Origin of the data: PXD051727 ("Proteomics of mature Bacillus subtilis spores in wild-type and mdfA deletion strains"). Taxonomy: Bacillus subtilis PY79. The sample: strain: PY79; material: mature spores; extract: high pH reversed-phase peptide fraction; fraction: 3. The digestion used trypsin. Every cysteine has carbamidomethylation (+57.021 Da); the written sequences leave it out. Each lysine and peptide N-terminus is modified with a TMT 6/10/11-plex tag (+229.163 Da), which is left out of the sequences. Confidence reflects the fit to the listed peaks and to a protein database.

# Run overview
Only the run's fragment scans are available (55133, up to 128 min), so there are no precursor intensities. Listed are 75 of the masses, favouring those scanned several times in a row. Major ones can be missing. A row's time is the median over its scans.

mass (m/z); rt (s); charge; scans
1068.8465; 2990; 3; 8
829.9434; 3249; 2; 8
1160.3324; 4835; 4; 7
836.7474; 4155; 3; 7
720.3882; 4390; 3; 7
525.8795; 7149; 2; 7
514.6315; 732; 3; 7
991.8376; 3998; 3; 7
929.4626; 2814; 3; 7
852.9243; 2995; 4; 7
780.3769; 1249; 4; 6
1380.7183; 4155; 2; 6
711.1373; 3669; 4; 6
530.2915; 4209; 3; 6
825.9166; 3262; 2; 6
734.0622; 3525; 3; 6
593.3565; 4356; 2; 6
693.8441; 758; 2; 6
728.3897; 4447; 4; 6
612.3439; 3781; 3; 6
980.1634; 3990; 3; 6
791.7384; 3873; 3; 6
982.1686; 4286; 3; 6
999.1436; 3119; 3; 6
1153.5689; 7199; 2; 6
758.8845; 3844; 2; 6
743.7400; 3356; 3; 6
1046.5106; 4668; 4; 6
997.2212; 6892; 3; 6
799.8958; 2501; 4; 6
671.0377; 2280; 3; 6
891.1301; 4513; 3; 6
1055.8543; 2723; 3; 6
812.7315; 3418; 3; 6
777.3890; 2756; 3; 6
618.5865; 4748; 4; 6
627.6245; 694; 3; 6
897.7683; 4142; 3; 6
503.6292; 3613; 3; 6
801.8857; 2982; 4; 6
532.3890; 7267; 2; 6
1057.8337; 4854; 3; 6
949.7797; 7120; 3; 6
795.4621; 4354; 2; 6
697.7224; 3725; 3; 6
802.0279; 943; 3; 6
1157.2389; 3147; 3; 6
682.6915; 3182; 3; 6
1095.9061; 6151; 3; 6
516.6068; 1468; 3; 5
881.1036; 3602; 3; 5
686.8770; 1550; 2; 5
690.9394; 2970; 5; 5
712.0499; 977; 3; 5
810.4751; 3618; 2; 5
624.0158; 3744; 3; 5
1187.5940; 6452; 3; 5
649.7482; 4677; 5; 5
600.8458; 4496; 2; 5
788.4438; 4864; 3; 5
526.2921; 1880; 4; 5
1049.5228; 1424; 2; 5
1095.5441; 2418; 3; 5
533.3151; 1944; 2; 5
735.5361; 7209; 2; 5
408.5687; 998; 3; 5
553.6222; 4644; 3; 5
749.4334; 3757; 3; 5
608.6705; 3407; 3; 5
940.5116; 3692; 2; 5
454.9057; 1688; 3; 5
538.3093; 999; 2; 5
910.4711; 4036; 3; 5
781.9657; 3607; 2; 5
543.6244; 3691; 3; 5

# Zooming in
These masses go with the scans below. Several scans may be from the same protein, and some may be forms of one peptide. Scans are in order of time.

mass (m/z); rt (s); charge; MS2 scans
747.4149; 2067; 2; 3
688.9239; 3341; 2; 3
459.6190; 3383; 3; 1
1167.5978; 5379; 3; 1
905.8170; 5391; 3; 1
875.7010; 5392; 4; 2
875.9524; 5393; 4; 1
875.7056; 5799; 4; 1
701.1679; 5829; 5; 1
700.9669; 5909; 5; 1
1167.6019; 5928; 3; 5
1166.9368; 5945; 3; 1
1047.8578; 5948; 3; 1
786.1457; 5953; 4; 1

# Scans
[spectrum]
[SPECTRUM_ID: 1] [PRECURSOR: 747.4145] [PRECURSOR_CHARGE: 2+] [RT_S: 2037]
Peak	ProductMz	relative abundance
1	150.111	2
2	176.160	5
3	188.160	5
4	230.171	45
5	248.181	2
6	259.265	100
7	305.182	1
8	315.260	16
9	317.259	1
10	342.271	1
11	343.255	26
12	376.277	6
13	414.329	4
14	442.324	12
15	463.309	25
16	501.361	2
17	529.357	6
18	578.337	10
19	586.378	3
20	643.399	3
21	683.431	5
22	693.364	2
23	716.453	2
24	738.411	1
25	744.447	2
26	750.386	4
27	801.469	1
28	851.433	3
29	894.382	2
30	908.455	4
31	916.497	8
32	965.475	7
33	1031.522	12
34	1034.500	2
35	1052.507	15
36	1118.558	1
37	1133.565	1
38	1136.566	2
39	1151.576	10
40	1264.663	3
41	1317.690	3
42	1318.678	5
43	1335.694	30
Fragment matches:
230.17 → whole tag
343.26 → b_1
463.31 → y_2
315.26 → a_1
1052.51 → y_9
442.32 → b_2
1031.52 → b_9
578.34 → y_3
1151.58 → y_10
916.50 → b_8
965.48 → y_8
376.28 → y_1
529.36 → b_3
414.33 → a_2
750.39 → y_5
908.46 → y_7
643.40 → b_5
586.38 → b_4
851.43 → y_6
1034.50 → y_9-H2O
744.45 → b_6
693.36 → y_4
716.45 → a_6
501.36 → a_3
1118.56 → b_10
1133.57 → y_10-H2O
738.41 → precursor-H2O++
801.47 → b_7
Top candidate: LVSGGTGDDSK
Certainty: 99%
From: 1-pyrroline-5-carboxylate dehydrogenase 2 (putC, P94391)

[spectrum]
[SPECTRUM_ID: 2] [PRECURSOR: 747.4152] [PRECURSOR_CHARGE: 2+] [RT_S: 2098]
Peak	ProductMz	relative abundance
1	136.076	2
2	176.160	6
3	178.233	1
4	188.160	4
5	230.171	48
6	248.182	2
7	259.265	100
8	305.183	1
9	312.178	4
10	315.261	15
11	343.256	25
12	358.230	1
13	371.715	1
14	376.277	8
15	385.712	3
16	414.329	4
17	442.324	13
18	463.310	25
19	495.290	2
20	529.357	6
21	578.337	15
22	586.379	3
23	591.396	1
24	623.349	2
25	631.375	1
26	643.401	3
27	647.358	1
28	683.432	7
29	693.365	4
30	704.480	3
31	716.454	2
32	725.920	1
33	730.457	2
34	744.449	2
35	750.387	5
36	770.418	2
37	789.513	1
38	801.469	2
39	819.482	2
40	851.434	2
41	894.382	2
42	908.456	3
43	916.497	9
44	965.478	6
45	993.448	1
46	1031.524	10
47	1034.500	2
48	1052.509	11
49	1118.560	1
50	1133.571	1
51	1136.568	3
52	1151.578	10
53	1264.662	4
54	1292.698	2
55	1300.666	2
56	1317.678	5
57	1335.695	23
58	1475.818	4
Same precursor as scan 1. Shared peaks include scan 1's y_3, y_4, y_5, y_6, y_7, y_8, y_9 and y_10.
Fragment matches:
230.17 → whole tag
463.31 → y_2
343.26 → b_1
578.34 → y_3
315.26 → a_1
442.32 → b_2
1052.51 → y_9
1031.52 → b_9
1151.58 → y_10
916.50 → b_8
376.28 → y_1
965.48 → y_8
529.36 → b_3
750.39 → y_5
693.37 → y_4
414.33 → a_2
643.40 → b_5
908.46 → y_7
586.38 → b_4
801.47 → b_7
744.45 → b_6
851.43 → y_6
716.45 → a_6
1034.50 → y_9-H2O
1118.56 → b_10
1133.57 → y_10-H2O
Top candidate: LVSGGTGDDSK
Certainty: 99%
From: 1-pyrroline-5-carboxylate dehydrogenase 2 (putC, P94391)

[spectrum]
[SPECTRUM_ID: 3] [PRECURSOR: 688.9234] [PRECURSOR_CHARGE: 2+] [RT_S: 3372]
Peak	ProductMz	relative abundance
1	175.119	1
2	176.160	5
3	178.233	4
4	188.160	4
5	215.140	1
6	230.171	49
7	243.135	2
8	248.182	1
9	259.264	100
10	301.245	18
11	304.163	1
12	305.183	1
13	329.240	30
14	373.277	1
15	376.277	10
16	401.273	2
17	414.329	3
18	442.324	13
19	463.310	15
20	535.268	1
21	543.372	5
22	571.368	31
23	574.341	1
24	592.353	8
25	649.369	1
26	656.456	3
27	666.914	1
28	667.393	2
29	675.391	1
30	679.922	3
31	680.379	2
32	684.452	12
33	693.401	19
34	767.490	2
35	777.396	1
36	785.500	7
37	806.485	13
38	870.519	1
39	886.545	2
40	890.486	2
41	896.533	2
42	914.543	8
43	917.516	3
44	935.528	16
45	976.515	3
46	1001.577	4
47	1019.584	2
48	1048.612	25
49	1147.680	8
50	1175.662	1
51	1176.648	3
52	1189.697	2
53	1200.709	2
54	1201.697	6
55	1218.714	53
Fragment matches:
230.17 → whole tag
571.37 → b_3
329.24 → b_1
1048.61 → y_7
693.40 → y_4
301.25 → a_1
935.53 → y_6
463.31 → y_2
442.32 → b_2
806.49 → y_5
684.45 → b_4
376.28 → y_1
592.35 → y_3
914.54 → b_6
785.50 → b_5
543.37 → a_3
1001.58 → b_7
656.46 → a_4
917.52 → y_6-H2O
414.33 → a_2
679.92 → precursor-H2O++
243.14 → int. IE
896.53 → b_6-H2O
886.55 → a_6
767.49 → b_5-H2O
574.34 → y_3-H2O
215.14 → int. IT
675.39 → y_4-H2O
Top candidate: VIEITESK
Certainty: 99%
From: 1-pyrroline-5-carboxylate dehydrogenase 2 (putC, P94391)

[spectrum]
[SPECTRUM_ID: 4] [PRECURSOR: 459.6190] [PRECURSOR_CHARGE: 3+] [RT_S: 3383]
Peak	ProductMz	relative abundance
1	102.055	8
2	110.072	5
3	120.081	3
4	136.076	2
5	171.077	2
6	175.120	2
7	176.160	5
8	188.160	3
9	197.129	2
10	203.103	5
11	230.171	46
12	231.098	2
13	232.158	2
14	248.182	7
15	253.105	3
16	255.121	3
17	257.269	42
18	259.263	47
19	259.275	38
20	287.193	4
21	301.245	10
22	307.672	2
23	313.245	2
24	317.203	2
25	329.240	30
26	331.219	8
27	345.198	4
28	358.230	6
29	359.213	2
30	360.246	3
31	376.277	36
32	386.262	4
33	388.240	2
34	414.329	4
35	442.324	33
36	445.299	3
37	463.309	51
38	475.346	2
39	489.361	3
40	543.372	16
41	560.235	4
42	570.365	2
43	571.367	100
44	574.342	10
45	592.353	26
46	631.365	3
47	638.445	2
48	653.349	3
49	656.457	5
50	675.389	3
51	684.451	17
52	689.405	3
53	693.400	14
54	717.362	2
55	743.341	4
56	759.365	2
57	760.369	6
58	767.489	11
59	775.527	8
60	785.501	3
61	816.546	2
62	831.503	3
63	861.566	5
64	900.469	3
Same neutral mass as scan 3, in a different charge state and at about the same time. Recurring here: scan 3's b_2, b_3, b_4, b_5, y_1, y_2, y_3 and y_4.
Fragment matches:
571.37 → b_3
463.31 → y_2
230.17 → whole tag
376.28 → y_1
442.32 → b_2
329.24 → b_1
592.35 → y_3
684.45 → b_4
543.37 → a_3
693.40 → y_4
767.49 → b_5-H2O
574.34 → y_3-H2O
301.25 → a_1
102.06 → imm E
656.46 → a_4
203.10 → int. TE-CO
414.33 → a_2
675.39 → y_4-H2O
445.30 → y_2-H2O
785.50 → b_5
231.10 → int. TE
232.16 → y_2++
Top candidate: VIEITESK
Certainty: 99%
From: 1-pyrroline-5-carboxylate dehydrogenase 2 (putC, P94391)

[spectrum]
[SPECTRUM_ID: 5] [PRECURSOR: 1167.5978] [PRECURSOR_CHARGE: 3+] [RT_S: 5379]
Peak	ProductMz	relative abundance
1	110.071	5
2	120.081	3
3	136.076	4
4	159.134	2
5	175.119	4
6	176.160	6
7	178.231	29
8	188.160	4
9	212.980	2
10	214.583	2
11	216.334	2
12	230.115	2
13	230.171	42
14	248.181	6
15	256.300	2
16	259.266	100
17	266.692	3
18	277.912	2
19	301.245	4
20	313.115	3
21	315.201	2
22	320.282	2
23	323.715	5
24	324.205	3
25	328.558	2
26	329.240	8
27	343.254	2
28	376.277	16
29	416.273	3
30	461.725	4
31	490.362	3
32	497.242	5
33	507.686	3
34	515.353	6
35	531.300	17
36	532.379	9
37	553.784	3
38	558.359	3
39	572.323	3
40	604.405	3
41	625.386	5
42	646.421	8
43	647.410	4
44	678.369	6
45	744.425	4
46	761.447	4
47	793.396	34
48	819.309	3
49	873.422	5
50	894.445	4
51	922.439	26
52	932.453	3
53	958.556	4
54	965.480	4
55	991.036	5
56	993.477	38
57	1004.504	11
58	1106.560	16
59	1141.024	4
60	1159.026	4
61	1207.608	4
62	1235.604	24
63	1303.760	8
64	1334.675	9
Fragment matches:
230.17 → whole tag
993.48 → b_7
793.40 → b_5
922.44 → b_6
1235.60 → b_9
531.30 → b_3
1106.56 → b_8
376.28 → y_1
1334.68 → b_10
532.38 → y_2
646.42 → y_3
329.24 → b_1
1303.76 → y_10
678.37 → b_4
515.35 → y_2-NH3
991.04 → y_16++
323.72 → y_3++
958.56 → y_6-NH3
1207.61 → a_9
965.48 → a_7
744.43 → y_4-NH3
761.45 → y_4
136.08 → imm Y
894.45 → a_6
301.25 → a_1
266.69 → y_2++
120.08 → imm F
416.27 → b_2
230.12 → int. TGA
315.20 → y_3-NH3++
Top candidate: VSDFDEALEVAN[+0.9840]NTEYGLTGAVITN[+0.9840]NRK
Certainty: 40%
Other candidates: VSDFDEALEVAN[+0.9840]NTEYGLTGAVITNN[+0.9840]RK (confidence 35%); VSDFDEALEVANNTEYGLTGAVITN[+0.9840]NRK selected as M+1 (confidence 10%)
From: 1-pyrroline-5-carboxylate dehydrogenase 2 (putC, P94391)

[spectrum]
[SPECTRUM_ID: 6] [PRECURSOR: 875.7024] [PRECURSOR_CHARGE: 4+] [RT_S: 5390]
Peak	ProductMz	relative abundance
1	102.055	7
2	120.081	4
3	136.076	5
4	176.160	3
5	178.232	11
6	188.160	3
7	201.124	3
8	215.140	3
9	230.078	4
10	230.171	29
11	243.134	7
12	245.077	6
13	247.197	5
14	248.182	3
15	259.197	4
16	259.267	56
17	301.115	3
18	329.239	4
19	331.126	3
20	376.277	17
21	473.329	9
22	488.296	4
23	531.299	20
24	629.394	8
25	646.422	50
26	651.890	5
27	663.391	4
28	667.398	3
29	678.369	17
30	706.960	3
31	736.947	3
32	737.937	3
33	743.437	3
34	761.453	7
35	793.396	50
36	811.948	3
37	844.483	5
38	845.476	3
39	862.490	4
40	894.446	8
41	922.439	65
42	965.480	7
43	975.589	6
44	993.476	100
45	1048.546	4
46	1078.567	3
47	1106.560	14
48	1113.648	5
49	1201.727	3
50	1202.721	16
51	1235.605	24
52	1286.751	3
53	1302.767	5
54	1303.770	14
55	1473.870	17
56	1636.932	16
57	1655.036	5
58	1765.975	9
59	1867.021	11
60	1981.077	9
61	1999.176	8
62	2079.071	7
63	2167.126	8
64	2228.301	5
Fragment matches:
993.48 → b_7
922.44 → b_6
793.40 → b_5
646.42 → y_3
230.17 → whole tag
1235.61 → b_9
531.30 → b_3
678.37 → b_4
1473.87 → y_12
376.28 → y_1
1636.93 → y_13
1202.72 → y_9
1106.56 → b_8
1303.77 → y_10
1867.02 → y_15
1981.08 → y_16
1765.98 → y_14
629.39 → y_3-NH3
894.45 → a_6
102.06 → imm E
761.45 → y_4
243.13 → int. LE
965.48 → a_7
245.08 → int. DE
975.59 → y_6
136.08 → imm Y
844.48 → y_5-H2O
488.30 → y_6++
230.08 → int. N[+0.9840]N
862.49 → y_5
329.24 → b_1
120.08 → imm F
743.44 → y_4-H2O
845.48 → y_5-NH3
1078.57 → a_8
331.13 → int. TN[+0.9840]N
215.14 → int. LT
Top candidate: VSDFDEALEVANNTEYGLTGAVITN[+0.9840]NRK
Certainty: 99%
From: 1-pyrroline-5-carboxylate dehydrogenase 2 (putC, P94391)

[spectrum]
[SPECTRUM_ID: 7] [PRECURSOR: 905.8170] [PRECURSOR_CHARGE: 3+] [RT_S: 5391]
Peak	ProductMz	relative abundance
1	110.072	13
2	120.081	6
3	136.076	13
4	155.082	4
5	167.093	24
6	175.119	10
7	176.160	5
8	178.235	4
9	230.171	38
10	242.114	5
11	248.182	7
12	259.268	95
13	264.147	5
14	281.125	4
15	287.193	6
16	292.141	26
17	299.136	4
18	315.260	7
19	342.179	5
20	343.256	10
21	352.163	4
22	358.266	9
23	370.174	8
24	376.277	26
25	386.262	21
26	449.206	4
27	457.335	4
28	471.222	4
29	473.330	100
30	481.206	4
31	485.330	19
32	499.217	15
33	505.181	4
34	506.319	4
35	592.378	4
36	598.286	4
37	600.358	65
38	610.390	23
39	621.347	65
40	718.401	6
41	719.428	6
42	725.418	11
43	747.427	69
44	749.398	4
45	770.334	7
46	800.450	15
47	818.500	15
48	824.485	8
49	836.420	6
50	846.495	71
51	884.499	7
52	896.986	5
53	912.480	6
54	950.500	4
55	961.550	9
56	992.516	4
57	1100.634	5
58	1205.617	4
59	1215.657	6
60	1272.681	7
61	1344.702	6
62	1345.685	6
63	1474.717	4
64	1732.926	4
Fragment matches:
473.33 → y_2
846.50 → b_6
747.43 → b_5
600.36 → b_4
230.17 → whole tag
376.28 → y_1
610.39 → y_3
386.26 → b_2
485.33 → b_3
499.22 → int. PGSGAE
818.50 → a_6
110.07 → imm H
136.08 → imm Y
725.42 → y_4
358.27 → a_2
824.49 → y_5
370.17 → int. PGSGA
1272.68 → y_9
287.19 → b_1
120.08 → imm F
719.43 → a_5
1215.66 → b_11
1344.70 → b_12
1100.63 → y_7
242.11 → int. PGS
449.21 → int. GDYL
457.34 → a_3
352.16 → int. VDH
299.14 → int. PGSG
155.08 → int. PG
592.38 → y_3-H2O
Top candidate: GVVN[+0.9840]FVPGSGAEVGDYLVDHPK
Certainty: 99%
From: 1-pyrroline-5-carboxylate dehydrogenase 2 (putC, P94391)

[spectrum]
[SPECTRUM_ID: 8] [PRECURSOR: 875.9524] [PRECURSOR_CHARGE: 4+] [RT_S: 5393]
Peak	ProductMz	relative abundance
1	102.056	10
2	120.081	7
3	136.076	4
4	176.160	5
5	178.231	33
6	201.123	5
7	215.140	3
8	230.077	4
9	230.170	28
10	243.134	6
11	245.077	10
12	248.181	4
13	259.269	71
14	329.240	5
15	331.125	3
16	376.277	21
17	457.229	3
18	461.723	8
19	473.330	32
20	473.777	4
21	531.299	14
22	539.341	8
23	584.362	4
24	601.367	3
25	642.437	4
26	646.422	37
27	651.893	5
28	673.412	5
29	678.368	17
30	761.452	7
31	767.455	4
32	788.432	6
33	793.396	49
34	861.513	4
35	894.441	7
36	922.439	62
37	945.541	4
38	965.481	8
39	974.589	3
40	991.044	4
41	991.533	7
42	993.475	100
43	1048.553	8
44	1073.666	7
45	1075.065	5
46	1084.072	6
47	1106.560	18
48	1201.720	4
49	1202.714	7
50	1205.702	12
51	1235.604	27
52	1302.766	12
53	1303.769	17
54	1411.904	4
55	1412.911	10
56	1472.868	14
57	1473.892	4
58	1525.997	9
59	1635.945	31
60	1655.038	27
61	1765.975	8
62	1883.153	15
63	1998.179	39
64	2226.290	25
Against scan 6, this peptide measures about 1.00 Da heavier. The peaks in common include that scan's b_4, b_5, b_6, b_7, b_8, b_9, y_1 and y_3.
Fragment matches:
993.48 → b_7
922.44 → b_6
793.40 → b_5
646.42 → y_3
1635.95 → y_13
230.17 → whole tag
1235.60 → b_9
376.28 → y_1
1106.56 → b_8
1303.77 → y_10 isotope
678.37 → b_4
531.30 → b_3
1472.87 → y_12
1302.77 → y_10
102.06 → imm E
245.08 → int. DE
1048.55 → y_17++
965.48 → a_7
120.08 → imm F
1073.67 → y_7
894.44 → a_6
1084.07 → y_18++
243.13 → int. LE
651.89 → y_10++
1075.07 → y_18-H2O++
329.24 → b_1
136.08 → imm Y
1201.72 → y_9
861.51 → y_5
991.04 → y_16++
974.59 → y_6
601.37 → y_9++
215.14 → int. LT
Top candidate: VSDFDEALEVAN[+0.9840]N[+0.9840]TEYGLTGAVITNNRK
Certainty: 85%
Other candidates: something else (confidence 15%)
From: 1-pyrroline-5-carboxylate dehydrogenase 2 (putC, P94391)

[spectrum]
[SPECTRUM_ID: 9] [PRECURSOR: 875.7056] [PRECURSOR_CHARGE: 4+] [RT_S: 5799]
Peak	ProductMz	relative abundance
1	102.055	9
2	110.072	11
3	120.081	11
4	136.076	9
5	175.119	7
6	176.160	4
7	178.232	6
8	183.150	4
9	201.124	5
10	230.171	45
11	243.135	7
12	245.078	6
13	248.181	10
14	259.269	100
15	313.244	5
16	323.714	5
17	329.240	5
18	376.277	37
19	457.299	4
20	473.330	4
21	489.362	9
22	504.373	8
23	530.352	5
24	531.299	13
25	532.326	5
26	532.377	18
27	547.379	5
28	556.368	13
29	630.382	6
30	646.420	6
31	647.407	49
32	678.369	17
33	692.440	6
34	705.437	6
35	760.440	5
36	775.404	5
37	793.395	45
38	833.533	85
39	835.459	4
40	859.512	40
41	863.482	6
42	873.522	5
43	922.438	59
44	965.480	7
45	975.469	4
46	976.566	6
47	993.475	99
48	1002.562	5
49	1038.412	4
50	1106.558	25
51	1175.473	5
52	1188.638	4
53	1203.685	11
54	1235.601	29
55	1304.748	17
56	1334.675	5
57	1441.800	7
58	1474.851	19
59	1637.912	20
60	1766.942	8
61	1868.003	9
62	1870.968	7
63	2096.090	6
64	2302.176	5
Fragment matches:
993.48 → b_7
922.44 → b_6
647.41 → y_3
793.40 → b_5
230.17 → whole tag
376.28 → y_1
1235.60 → b_9
1106.56 → b_8
532.38 → y_2
678.37 → b_4
531.30 → b_3
120.08 → imm F
136.08 → imm Y
102.06 → imm E
965.48 → a_7
243.14 → int. LE
245.08 → int. DE
630.38 → y_3-NH3
1334.68 → b_10
329.24 → b_1
975.47 → b_7-H2O
Top candidate: VSDFDEALEVANNTEYGLTGAVITNN[+0.9840]RK
Certainty: 40%
Other candidates: VSDFDEALEVAN[+0.9840]NTEYGLTGAVITNNRK (confidence 15%); VSDFDEALEVANNTEYGLTGAVITN[+0.9840]NRK (confidence 15%); VSDFDEALEVANN[+0.9840]TEYGLTGAVITNNRK (confidence 15%); something else (confidence 15%)
From: 1-pyrroline-5-carboxylate dehydrogenase 2 (putC, P94391), if the peptide is right

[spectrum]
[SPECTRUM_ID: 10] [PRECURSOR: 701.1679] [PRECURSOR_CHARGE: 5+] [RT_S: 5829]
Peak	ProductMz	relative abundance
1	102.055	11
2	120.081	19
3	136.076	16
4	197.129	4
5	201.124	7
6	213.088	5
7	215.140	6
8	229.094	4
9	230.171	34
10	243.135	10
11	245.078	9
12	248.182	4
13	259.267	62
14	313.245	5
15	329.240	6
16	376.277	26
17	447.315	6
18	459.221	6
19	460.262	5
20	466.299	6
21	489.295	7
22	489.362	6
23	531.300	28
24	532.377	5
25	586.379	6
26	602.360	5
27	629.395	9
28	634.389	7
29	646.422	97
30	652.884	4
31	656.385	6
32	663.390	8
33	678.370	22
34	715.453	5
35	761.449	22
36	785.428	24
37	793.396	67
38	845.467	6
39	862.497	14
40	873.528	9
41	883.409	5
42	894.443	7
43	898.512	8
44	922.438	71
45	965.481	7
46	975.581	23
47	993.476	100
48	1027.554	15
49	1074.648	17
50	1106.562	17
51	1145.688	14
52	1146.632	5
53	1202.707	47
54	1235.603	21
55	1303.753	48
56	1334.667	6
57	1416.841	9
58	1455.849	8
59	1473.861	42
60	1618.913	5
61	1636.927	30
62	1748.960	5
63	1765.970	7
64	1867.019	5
Fragment matches:
993.48 → b_7
646.42 → y_3
922.44 → b_6
793.40 → b_5
1303.75 → y_10
1202.71 → y_9
1473.86 → y_12
230.17 → whole tag
1636.93 → y_13
531.30 → b_3
376.28 → y_1
975.58 → y_6
678.37 → b_4
761.45 → y_4
1235.60 → b_9
120.08 → imm F
1106.56 → b_8
1074.65 → y_7
136.08 → imm Y
862.50 → y_5
1145.69 → y_8
102.06 → imm E
243.14 → int. LE
629.40 → y_3-NH3
245.08 → int. DE
1416.84 → y_11
1455.85 → y_12-H2O
894.44 → a_6
965.48 → a_7
1765.97 → y_14
329.24 → b_1
1334.67 → b_10
215.14 → int. LT
845.47 → y_5-NH3
532.38 → y_2
1618.91 → y_13-H2O
1867.02 → y_15
229.09 → int. NN
197.13 → int. LT-H2O
Top candidate: VSDFDEALEVANNTEYGLTGAVITN[+0.9840]NRK selected as M+2
Certainty: 90%
From: 1-pyrroline-5-carboxylate dehydrogenase 2 (putC, P94391)

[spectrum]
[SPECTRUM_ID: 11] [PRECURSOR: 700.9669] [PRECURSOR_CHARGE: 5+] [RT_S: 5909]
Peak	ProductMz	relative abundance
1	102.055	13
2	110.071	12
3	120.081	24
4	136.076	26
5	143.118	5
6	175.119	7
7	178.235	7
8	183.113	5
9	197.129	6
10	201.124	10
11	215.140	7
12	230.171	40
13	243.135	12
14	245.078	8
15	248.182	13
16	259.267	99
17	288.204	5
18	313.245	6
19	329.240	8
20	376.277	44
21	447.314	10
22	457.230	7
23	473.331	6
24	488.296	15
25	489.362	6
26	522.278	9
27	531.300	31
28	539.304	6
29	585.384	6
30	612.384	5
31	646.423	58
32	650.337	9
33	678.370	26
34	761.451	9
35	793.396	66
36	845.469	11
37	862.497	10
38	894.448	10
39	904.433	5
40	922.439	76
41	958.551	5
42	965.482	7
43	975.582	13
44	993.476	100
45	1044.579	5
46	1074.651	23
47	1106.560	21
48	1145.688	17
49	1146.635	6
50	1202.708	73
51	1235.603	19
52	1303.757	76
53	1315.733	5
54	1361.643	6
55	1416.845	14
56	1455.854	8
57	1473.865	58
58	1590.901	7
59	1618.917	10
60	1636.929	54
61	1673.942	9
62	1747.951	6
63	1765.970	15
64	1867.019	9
Fragment matches:
993.48 → b_7
1303.76 → y_10
922.44 → b_6
1202.71 → y_9
793.40 → b_5
1473.87 → y_12
646.42 → y_3
1636.93 → y_13
376.28 → y_1
230.17 → whole tag
531.30 → b_3
678.37 → b_4
136.08 → imm Y
120.08 → imm F
1074.65 → y_7
1106.56 → b_8
1235.60 → b_9
1145.69 → y_8
1765.97 → y_14
488.30 → y_6++
1416.85 → y_11
102.06 → imm E
975.58 → y_6
243.14 → int. LE
845.47 → y_5-NH3
894.45 → a_6
862.50 → y_5
1618.92 → y_13-H2O
761.45 → y_4
1867.02 → y_15
245.08 → int. DE
1455.85 → y_12-H2O
329.24 → b_1
965.48 → a_7
215.14 → int. LT
197.13 → int. LT-H2O
1747.95 → y_14-H2O
958.55 → y_6-NH3
904.43 → b_6-H2O
Top candidate: VSDFDEALEVANNTEYGLTGAVITN[+0.9840]NRK selected as M+1
Certainty: 85%
Other candidates: something else (confidence 15%)
From: 1-pyrroline-5-carboxylate dehydrogenase 2 (putC, P94391)

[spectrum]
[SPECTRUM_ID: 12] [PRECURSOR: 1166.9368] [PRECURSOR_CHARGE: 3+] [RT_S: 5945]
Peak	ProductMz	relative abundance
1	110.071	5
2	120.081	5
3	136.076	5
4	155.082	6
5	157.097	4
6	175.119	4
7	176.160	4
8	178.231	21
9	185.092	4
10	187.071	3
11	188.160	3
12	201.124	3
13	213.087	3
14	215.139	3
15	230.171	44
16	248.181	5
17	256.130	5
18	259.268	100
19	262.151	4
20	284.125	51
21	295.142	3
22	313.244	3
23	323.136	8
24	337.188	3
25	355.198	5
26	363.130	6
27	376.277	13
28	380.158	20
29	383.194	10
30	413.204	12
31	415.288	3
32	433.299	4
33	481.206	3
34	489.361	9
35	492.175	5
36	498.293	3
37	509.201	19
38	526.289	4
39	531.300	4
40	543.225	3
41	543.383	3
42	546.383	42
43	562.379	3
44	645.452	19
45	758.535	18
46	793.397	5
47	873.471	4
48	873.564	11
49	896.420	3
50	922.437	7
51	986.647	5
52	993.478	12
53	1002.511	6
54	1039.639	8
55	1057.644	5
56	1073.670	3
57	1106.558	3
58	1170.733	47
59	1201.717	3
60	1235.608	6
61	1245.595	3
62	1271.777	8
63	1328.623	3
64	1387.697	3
Against scan 6, the neutral mass is about 0.99 Da lighter. The peaks in common include scan 6's b_3, b_5, b_6, b_7, b_8, b_9 and y_1. Moved by the same mass: that scan's y_9 to 1201.72.
Fragment matches:
230.17 → whole tag
376.28 → y_1
993.48 → b_7
922.44 → b_6
1235.61 → b_9
136.08 → imm Y
793.40 → b_5
120.08 → imm F
531.30 → b_3
1106.56 → b_8
1073.67 → y_7
1201.72 → y_9
1387.70 → b_11-H2O
Top candidate: VSDFDEALEVANNTEYGLTGAVITNNRK
Certainty: 90%
From: 1-pyrroline-5-carboxylate dehydrogenase 2 (putC, P94391)

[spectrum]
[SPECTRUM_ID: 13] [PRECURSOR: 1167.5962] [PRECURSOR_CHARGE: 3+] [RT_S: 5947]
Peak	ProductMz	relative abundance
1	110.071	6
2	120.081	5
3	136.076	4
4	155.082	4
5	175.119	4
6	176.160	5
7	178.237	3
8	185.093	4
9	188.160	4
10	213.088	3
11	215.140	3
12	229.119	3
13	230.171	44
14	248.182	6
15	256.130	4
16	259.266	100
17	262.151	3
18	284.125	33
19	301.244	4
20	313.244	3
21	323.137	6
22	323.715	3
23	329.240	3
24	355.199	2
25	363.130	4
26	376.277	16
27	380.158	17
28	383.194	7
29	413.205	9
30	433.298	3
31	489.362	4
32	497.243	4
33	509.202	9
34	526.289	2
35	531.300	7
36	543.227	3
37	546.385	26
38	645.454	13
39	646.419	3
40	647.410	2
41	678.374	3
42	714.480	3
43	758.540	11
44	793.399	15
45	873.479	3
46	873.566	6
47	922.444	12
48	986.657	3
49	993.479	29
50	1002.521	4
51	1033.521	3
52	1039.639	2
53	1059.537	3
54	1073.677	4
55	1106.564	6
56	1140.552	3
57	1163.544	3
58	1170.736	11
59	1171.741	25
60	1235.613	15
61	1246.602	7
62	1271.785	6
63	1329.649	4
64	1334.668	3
Fragment matches:
230.17 → whole tag
993.48 → b_7
376.28 → y_1
1235.61 → b_9
793.40 → b_5
922.44 → b_6
531.30 → b_3
1106.56 → b_8
120.08 → imm F
301.24 → a_1
136.08 → imm Y
1073.68 → y_7
1334.67 → b_10
329.24 → b_1
323.72 → y_3++
678.37 → b_4
646.42 → y_3
Top candidate: VSDFDEALEVAN[+0.9840]N[+0.9840]TEYGLTGAVITNNRK
Certainty: 45%
Other candidates: VSDFDEALEVAN[+0.9840]NTEYGLTGAVITNNRK selected as M+1 (confidence 10%); VSDFDEALEVANN[+0.9840]TEYGLTGAVITNNRK selected as M+1 (confidence 10%); something else (confidence 35%)
From: 1-pyrroline-5-carboxylate dehydrogenase 2 (putC, P94391), if the peptide is right

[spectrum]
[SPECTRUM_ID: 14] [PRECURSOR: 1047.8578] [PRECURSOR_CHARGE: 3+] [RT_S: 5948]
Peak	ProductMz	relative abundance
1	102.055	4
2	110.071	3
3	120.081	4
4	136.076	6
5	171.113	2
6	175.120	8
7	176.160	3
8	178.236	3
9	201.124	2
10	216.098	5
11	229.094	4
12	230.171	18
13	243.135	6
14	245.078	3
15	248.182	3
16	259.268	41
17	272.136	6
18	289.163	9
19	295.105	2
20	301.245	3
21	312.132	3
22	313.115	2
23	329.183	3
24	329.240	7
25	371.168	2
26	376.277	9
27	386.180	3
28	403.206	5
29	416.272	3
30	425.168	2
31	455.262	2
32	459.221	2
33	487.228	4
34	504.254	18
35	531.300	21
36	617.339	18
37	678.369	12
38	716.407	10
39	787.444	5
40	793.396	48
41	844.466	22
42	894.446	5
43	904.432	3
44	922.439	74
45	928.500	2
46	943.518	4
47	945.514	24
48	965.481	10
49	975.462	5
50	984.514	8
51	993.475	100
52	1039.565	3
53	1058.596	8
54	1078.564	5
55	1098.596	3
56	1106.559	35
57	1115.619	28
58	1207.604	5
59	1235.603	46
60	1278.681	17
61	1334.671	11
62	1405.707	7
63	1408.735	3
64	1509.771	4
Compared with scan 12, this peptide measures about 357.24 Da lighter. Recurring here: that scan's b_3, b_5, b_6, b_7, b_8 and b_9. Shifted by that mass: that scan's y_9 to 844.47 (y_8 here).
Fragment matches:
993.48 → b_7
922.44 → b_6
793.40 → b_5
1235.60 → b_9
1106.56 → b_8
1115.62 → y_11
945.51 → y_9
844.47 → y_8
531.30 → b_3
504.25 → y_4
230.17 → whole tag
617.34 → y_5
1278.68 → y_12
678.37 → b_4
1334.67 → b_10
716.41 → y_6
965.48 → a_7
289.16 → y_2
175.12 → y_1
1058.60 → y_10
329.24 → b_1
1405.71 → b_11
136.08 → imm Y
243.14 → int. LE
272.14 → y_2-NH3
975.46 → b_7-H2O
787.44 → y_7
1078.56 → a_8
1207.60 → a_9
403.21 → y_3
894.45 → a_6
216.10 → int. NT
102.06 → imm E
229.09 → int. NN
487.23 → y_4-NH3
120.08 → imm F
245.08 → int. DE
301.25 → a_1
416.27 → b_2
1098.60 → y_11-NH3
329.18 → int. ITN
904.43 → b_6-H2O
386.18 → y_3-NH3
171.11 → int. VA
Top candidate: VSDFDEALEVANNTEYGLTGAVITNNR
Certainty: 99%
From: 1-pyrroline-5-carboxylate dehydrogenase 2 (putC, P94391)

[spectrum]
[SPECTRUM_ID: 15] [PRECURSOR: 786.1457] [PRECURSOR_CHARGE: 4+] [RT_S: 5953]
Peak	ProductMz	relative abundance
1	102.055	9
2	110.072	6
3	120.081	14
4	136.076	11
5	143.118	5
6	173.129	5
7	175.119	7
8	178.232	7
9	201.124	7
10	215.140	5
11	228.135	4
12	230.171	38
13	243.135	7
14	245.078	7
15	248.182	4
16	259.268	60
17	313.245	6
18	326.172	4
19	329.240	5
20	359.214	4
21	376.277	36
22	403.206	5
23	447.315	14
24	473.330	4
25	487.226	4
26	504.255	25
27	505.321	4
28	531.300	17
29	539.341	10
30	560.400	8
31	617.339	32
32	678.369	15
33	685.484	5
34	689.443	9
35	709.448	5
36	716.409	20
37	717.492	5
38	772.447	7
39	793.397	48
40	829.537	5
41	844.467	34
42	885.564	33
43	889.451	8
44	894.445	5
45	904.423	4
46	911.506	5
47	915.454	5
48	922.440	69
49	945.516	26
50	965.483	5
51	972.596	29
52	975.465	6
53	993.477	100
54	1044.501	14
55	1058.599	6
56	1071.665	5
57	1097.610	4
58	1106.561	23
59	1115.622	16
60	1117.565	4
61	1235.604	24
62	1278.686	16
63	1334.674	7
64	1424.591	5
Same neutral mass as scan 14, at another charge and at about the same time. The peaks in common include scan 14's y_4, y_5, y_6, y_8, y_9, y_10, y_11 and y_12.
Fragment matches:
993.48 → b_7
922.44 → b_6
793.40 → b_5
230.17 → whole tag
844.47 → y_8
617.34 → y_5
945.52 → y_9
504.26 → y_4
1235.60 → b_9
1106.56 → b_8
716.41 → y_6
531.30 → b_3
1115.62 → y_11
1278.69 → y_12
678.37 → b_4
120.08 → imm F
136.08 → imm Y
102.06 → imm E
1334.67 → b_10
175.12 → y_1
243.14 → int. LE
245.08 → int. DE
975.47 → b_7-H2O
1058.60 → y_10
894.45 → a_6
403.21 → y_3
329.24 → b_1
965.48 → a_7
215.14 → int. LT
1097.61 → y_11-H2O
487.23 → y_4-NH3
228.14 → int. GAV
904.42 → b_6-H2O
Top candidate: VSDFDEALEVANNTEYGLTGAVITNNR
Certainty: 99%
From: 1-pyrroline-5-carboxylate dehydrogenase 2 (putC, P94391)

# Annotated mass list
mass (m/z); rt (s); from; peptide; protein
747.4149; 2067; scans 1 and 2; LVSGGTGDDSK; putC
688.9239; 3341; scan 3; VIEITESK; putC
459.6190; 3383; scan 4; VIEITESK; putC
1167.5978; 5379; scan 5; VSDFDEALEVAN[+0.9840]NTEYGLTGAVITN[+0.9840]NRK (modification uncertain); putC
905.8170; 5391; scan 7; GVVN[+0.9840]FVPGSGAEVGDYLVDHPK; putC
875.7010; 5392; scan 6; VSDFDEALEVANNTEYGLTGAVITN[+0.9840]NRK; putC
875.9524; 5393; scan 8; VSDFDEALEVAN[+0.9840]N[+0.9840]TEYGLTGAVITNNRK; putC
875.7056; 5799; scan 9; VSDFDEALEVANNTEYGLTGAVITNN[+0.9840]RK (only a guess); putC, if the peptide is right
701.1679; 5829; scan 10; VSDFDEALEVANNTEYGLTGAVITN[+0.9840]NRK selected as M+2; putC
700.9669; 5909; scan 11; VSDFDEALEVANNTEYGLTGAVITN[+0.9840]NRK selected as M+1; putC
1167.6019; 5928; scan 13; VSDFDEALEVAN[+0.9840]N[+0.9840]TEYGLTGAVITNNRK (only a guess); putC, if the peptide is right
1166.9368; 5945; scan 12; VSDFDEALEVANNTEYGLTGAVITNNRK; putC
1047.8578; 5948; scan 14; VSDFDEALEVANNTEYGLTGAVITNNR; putC
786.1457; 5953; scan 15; VSDFDEALEVANNTEYGLTGAVITNNR; putC

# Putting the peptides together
- Scans 1, 2, 3, 4, 5, 6, 7, 8, 10, 11, 12, 14 and 15: 5 peptides of 1-pyrroline-5-carboxylate dehydrogenase 2 (putC, P94391). These scans cover residues 229-250, 340-347, 384-394 and 427-454 of its 515 residues. Scans 9 and 13 may belong here too.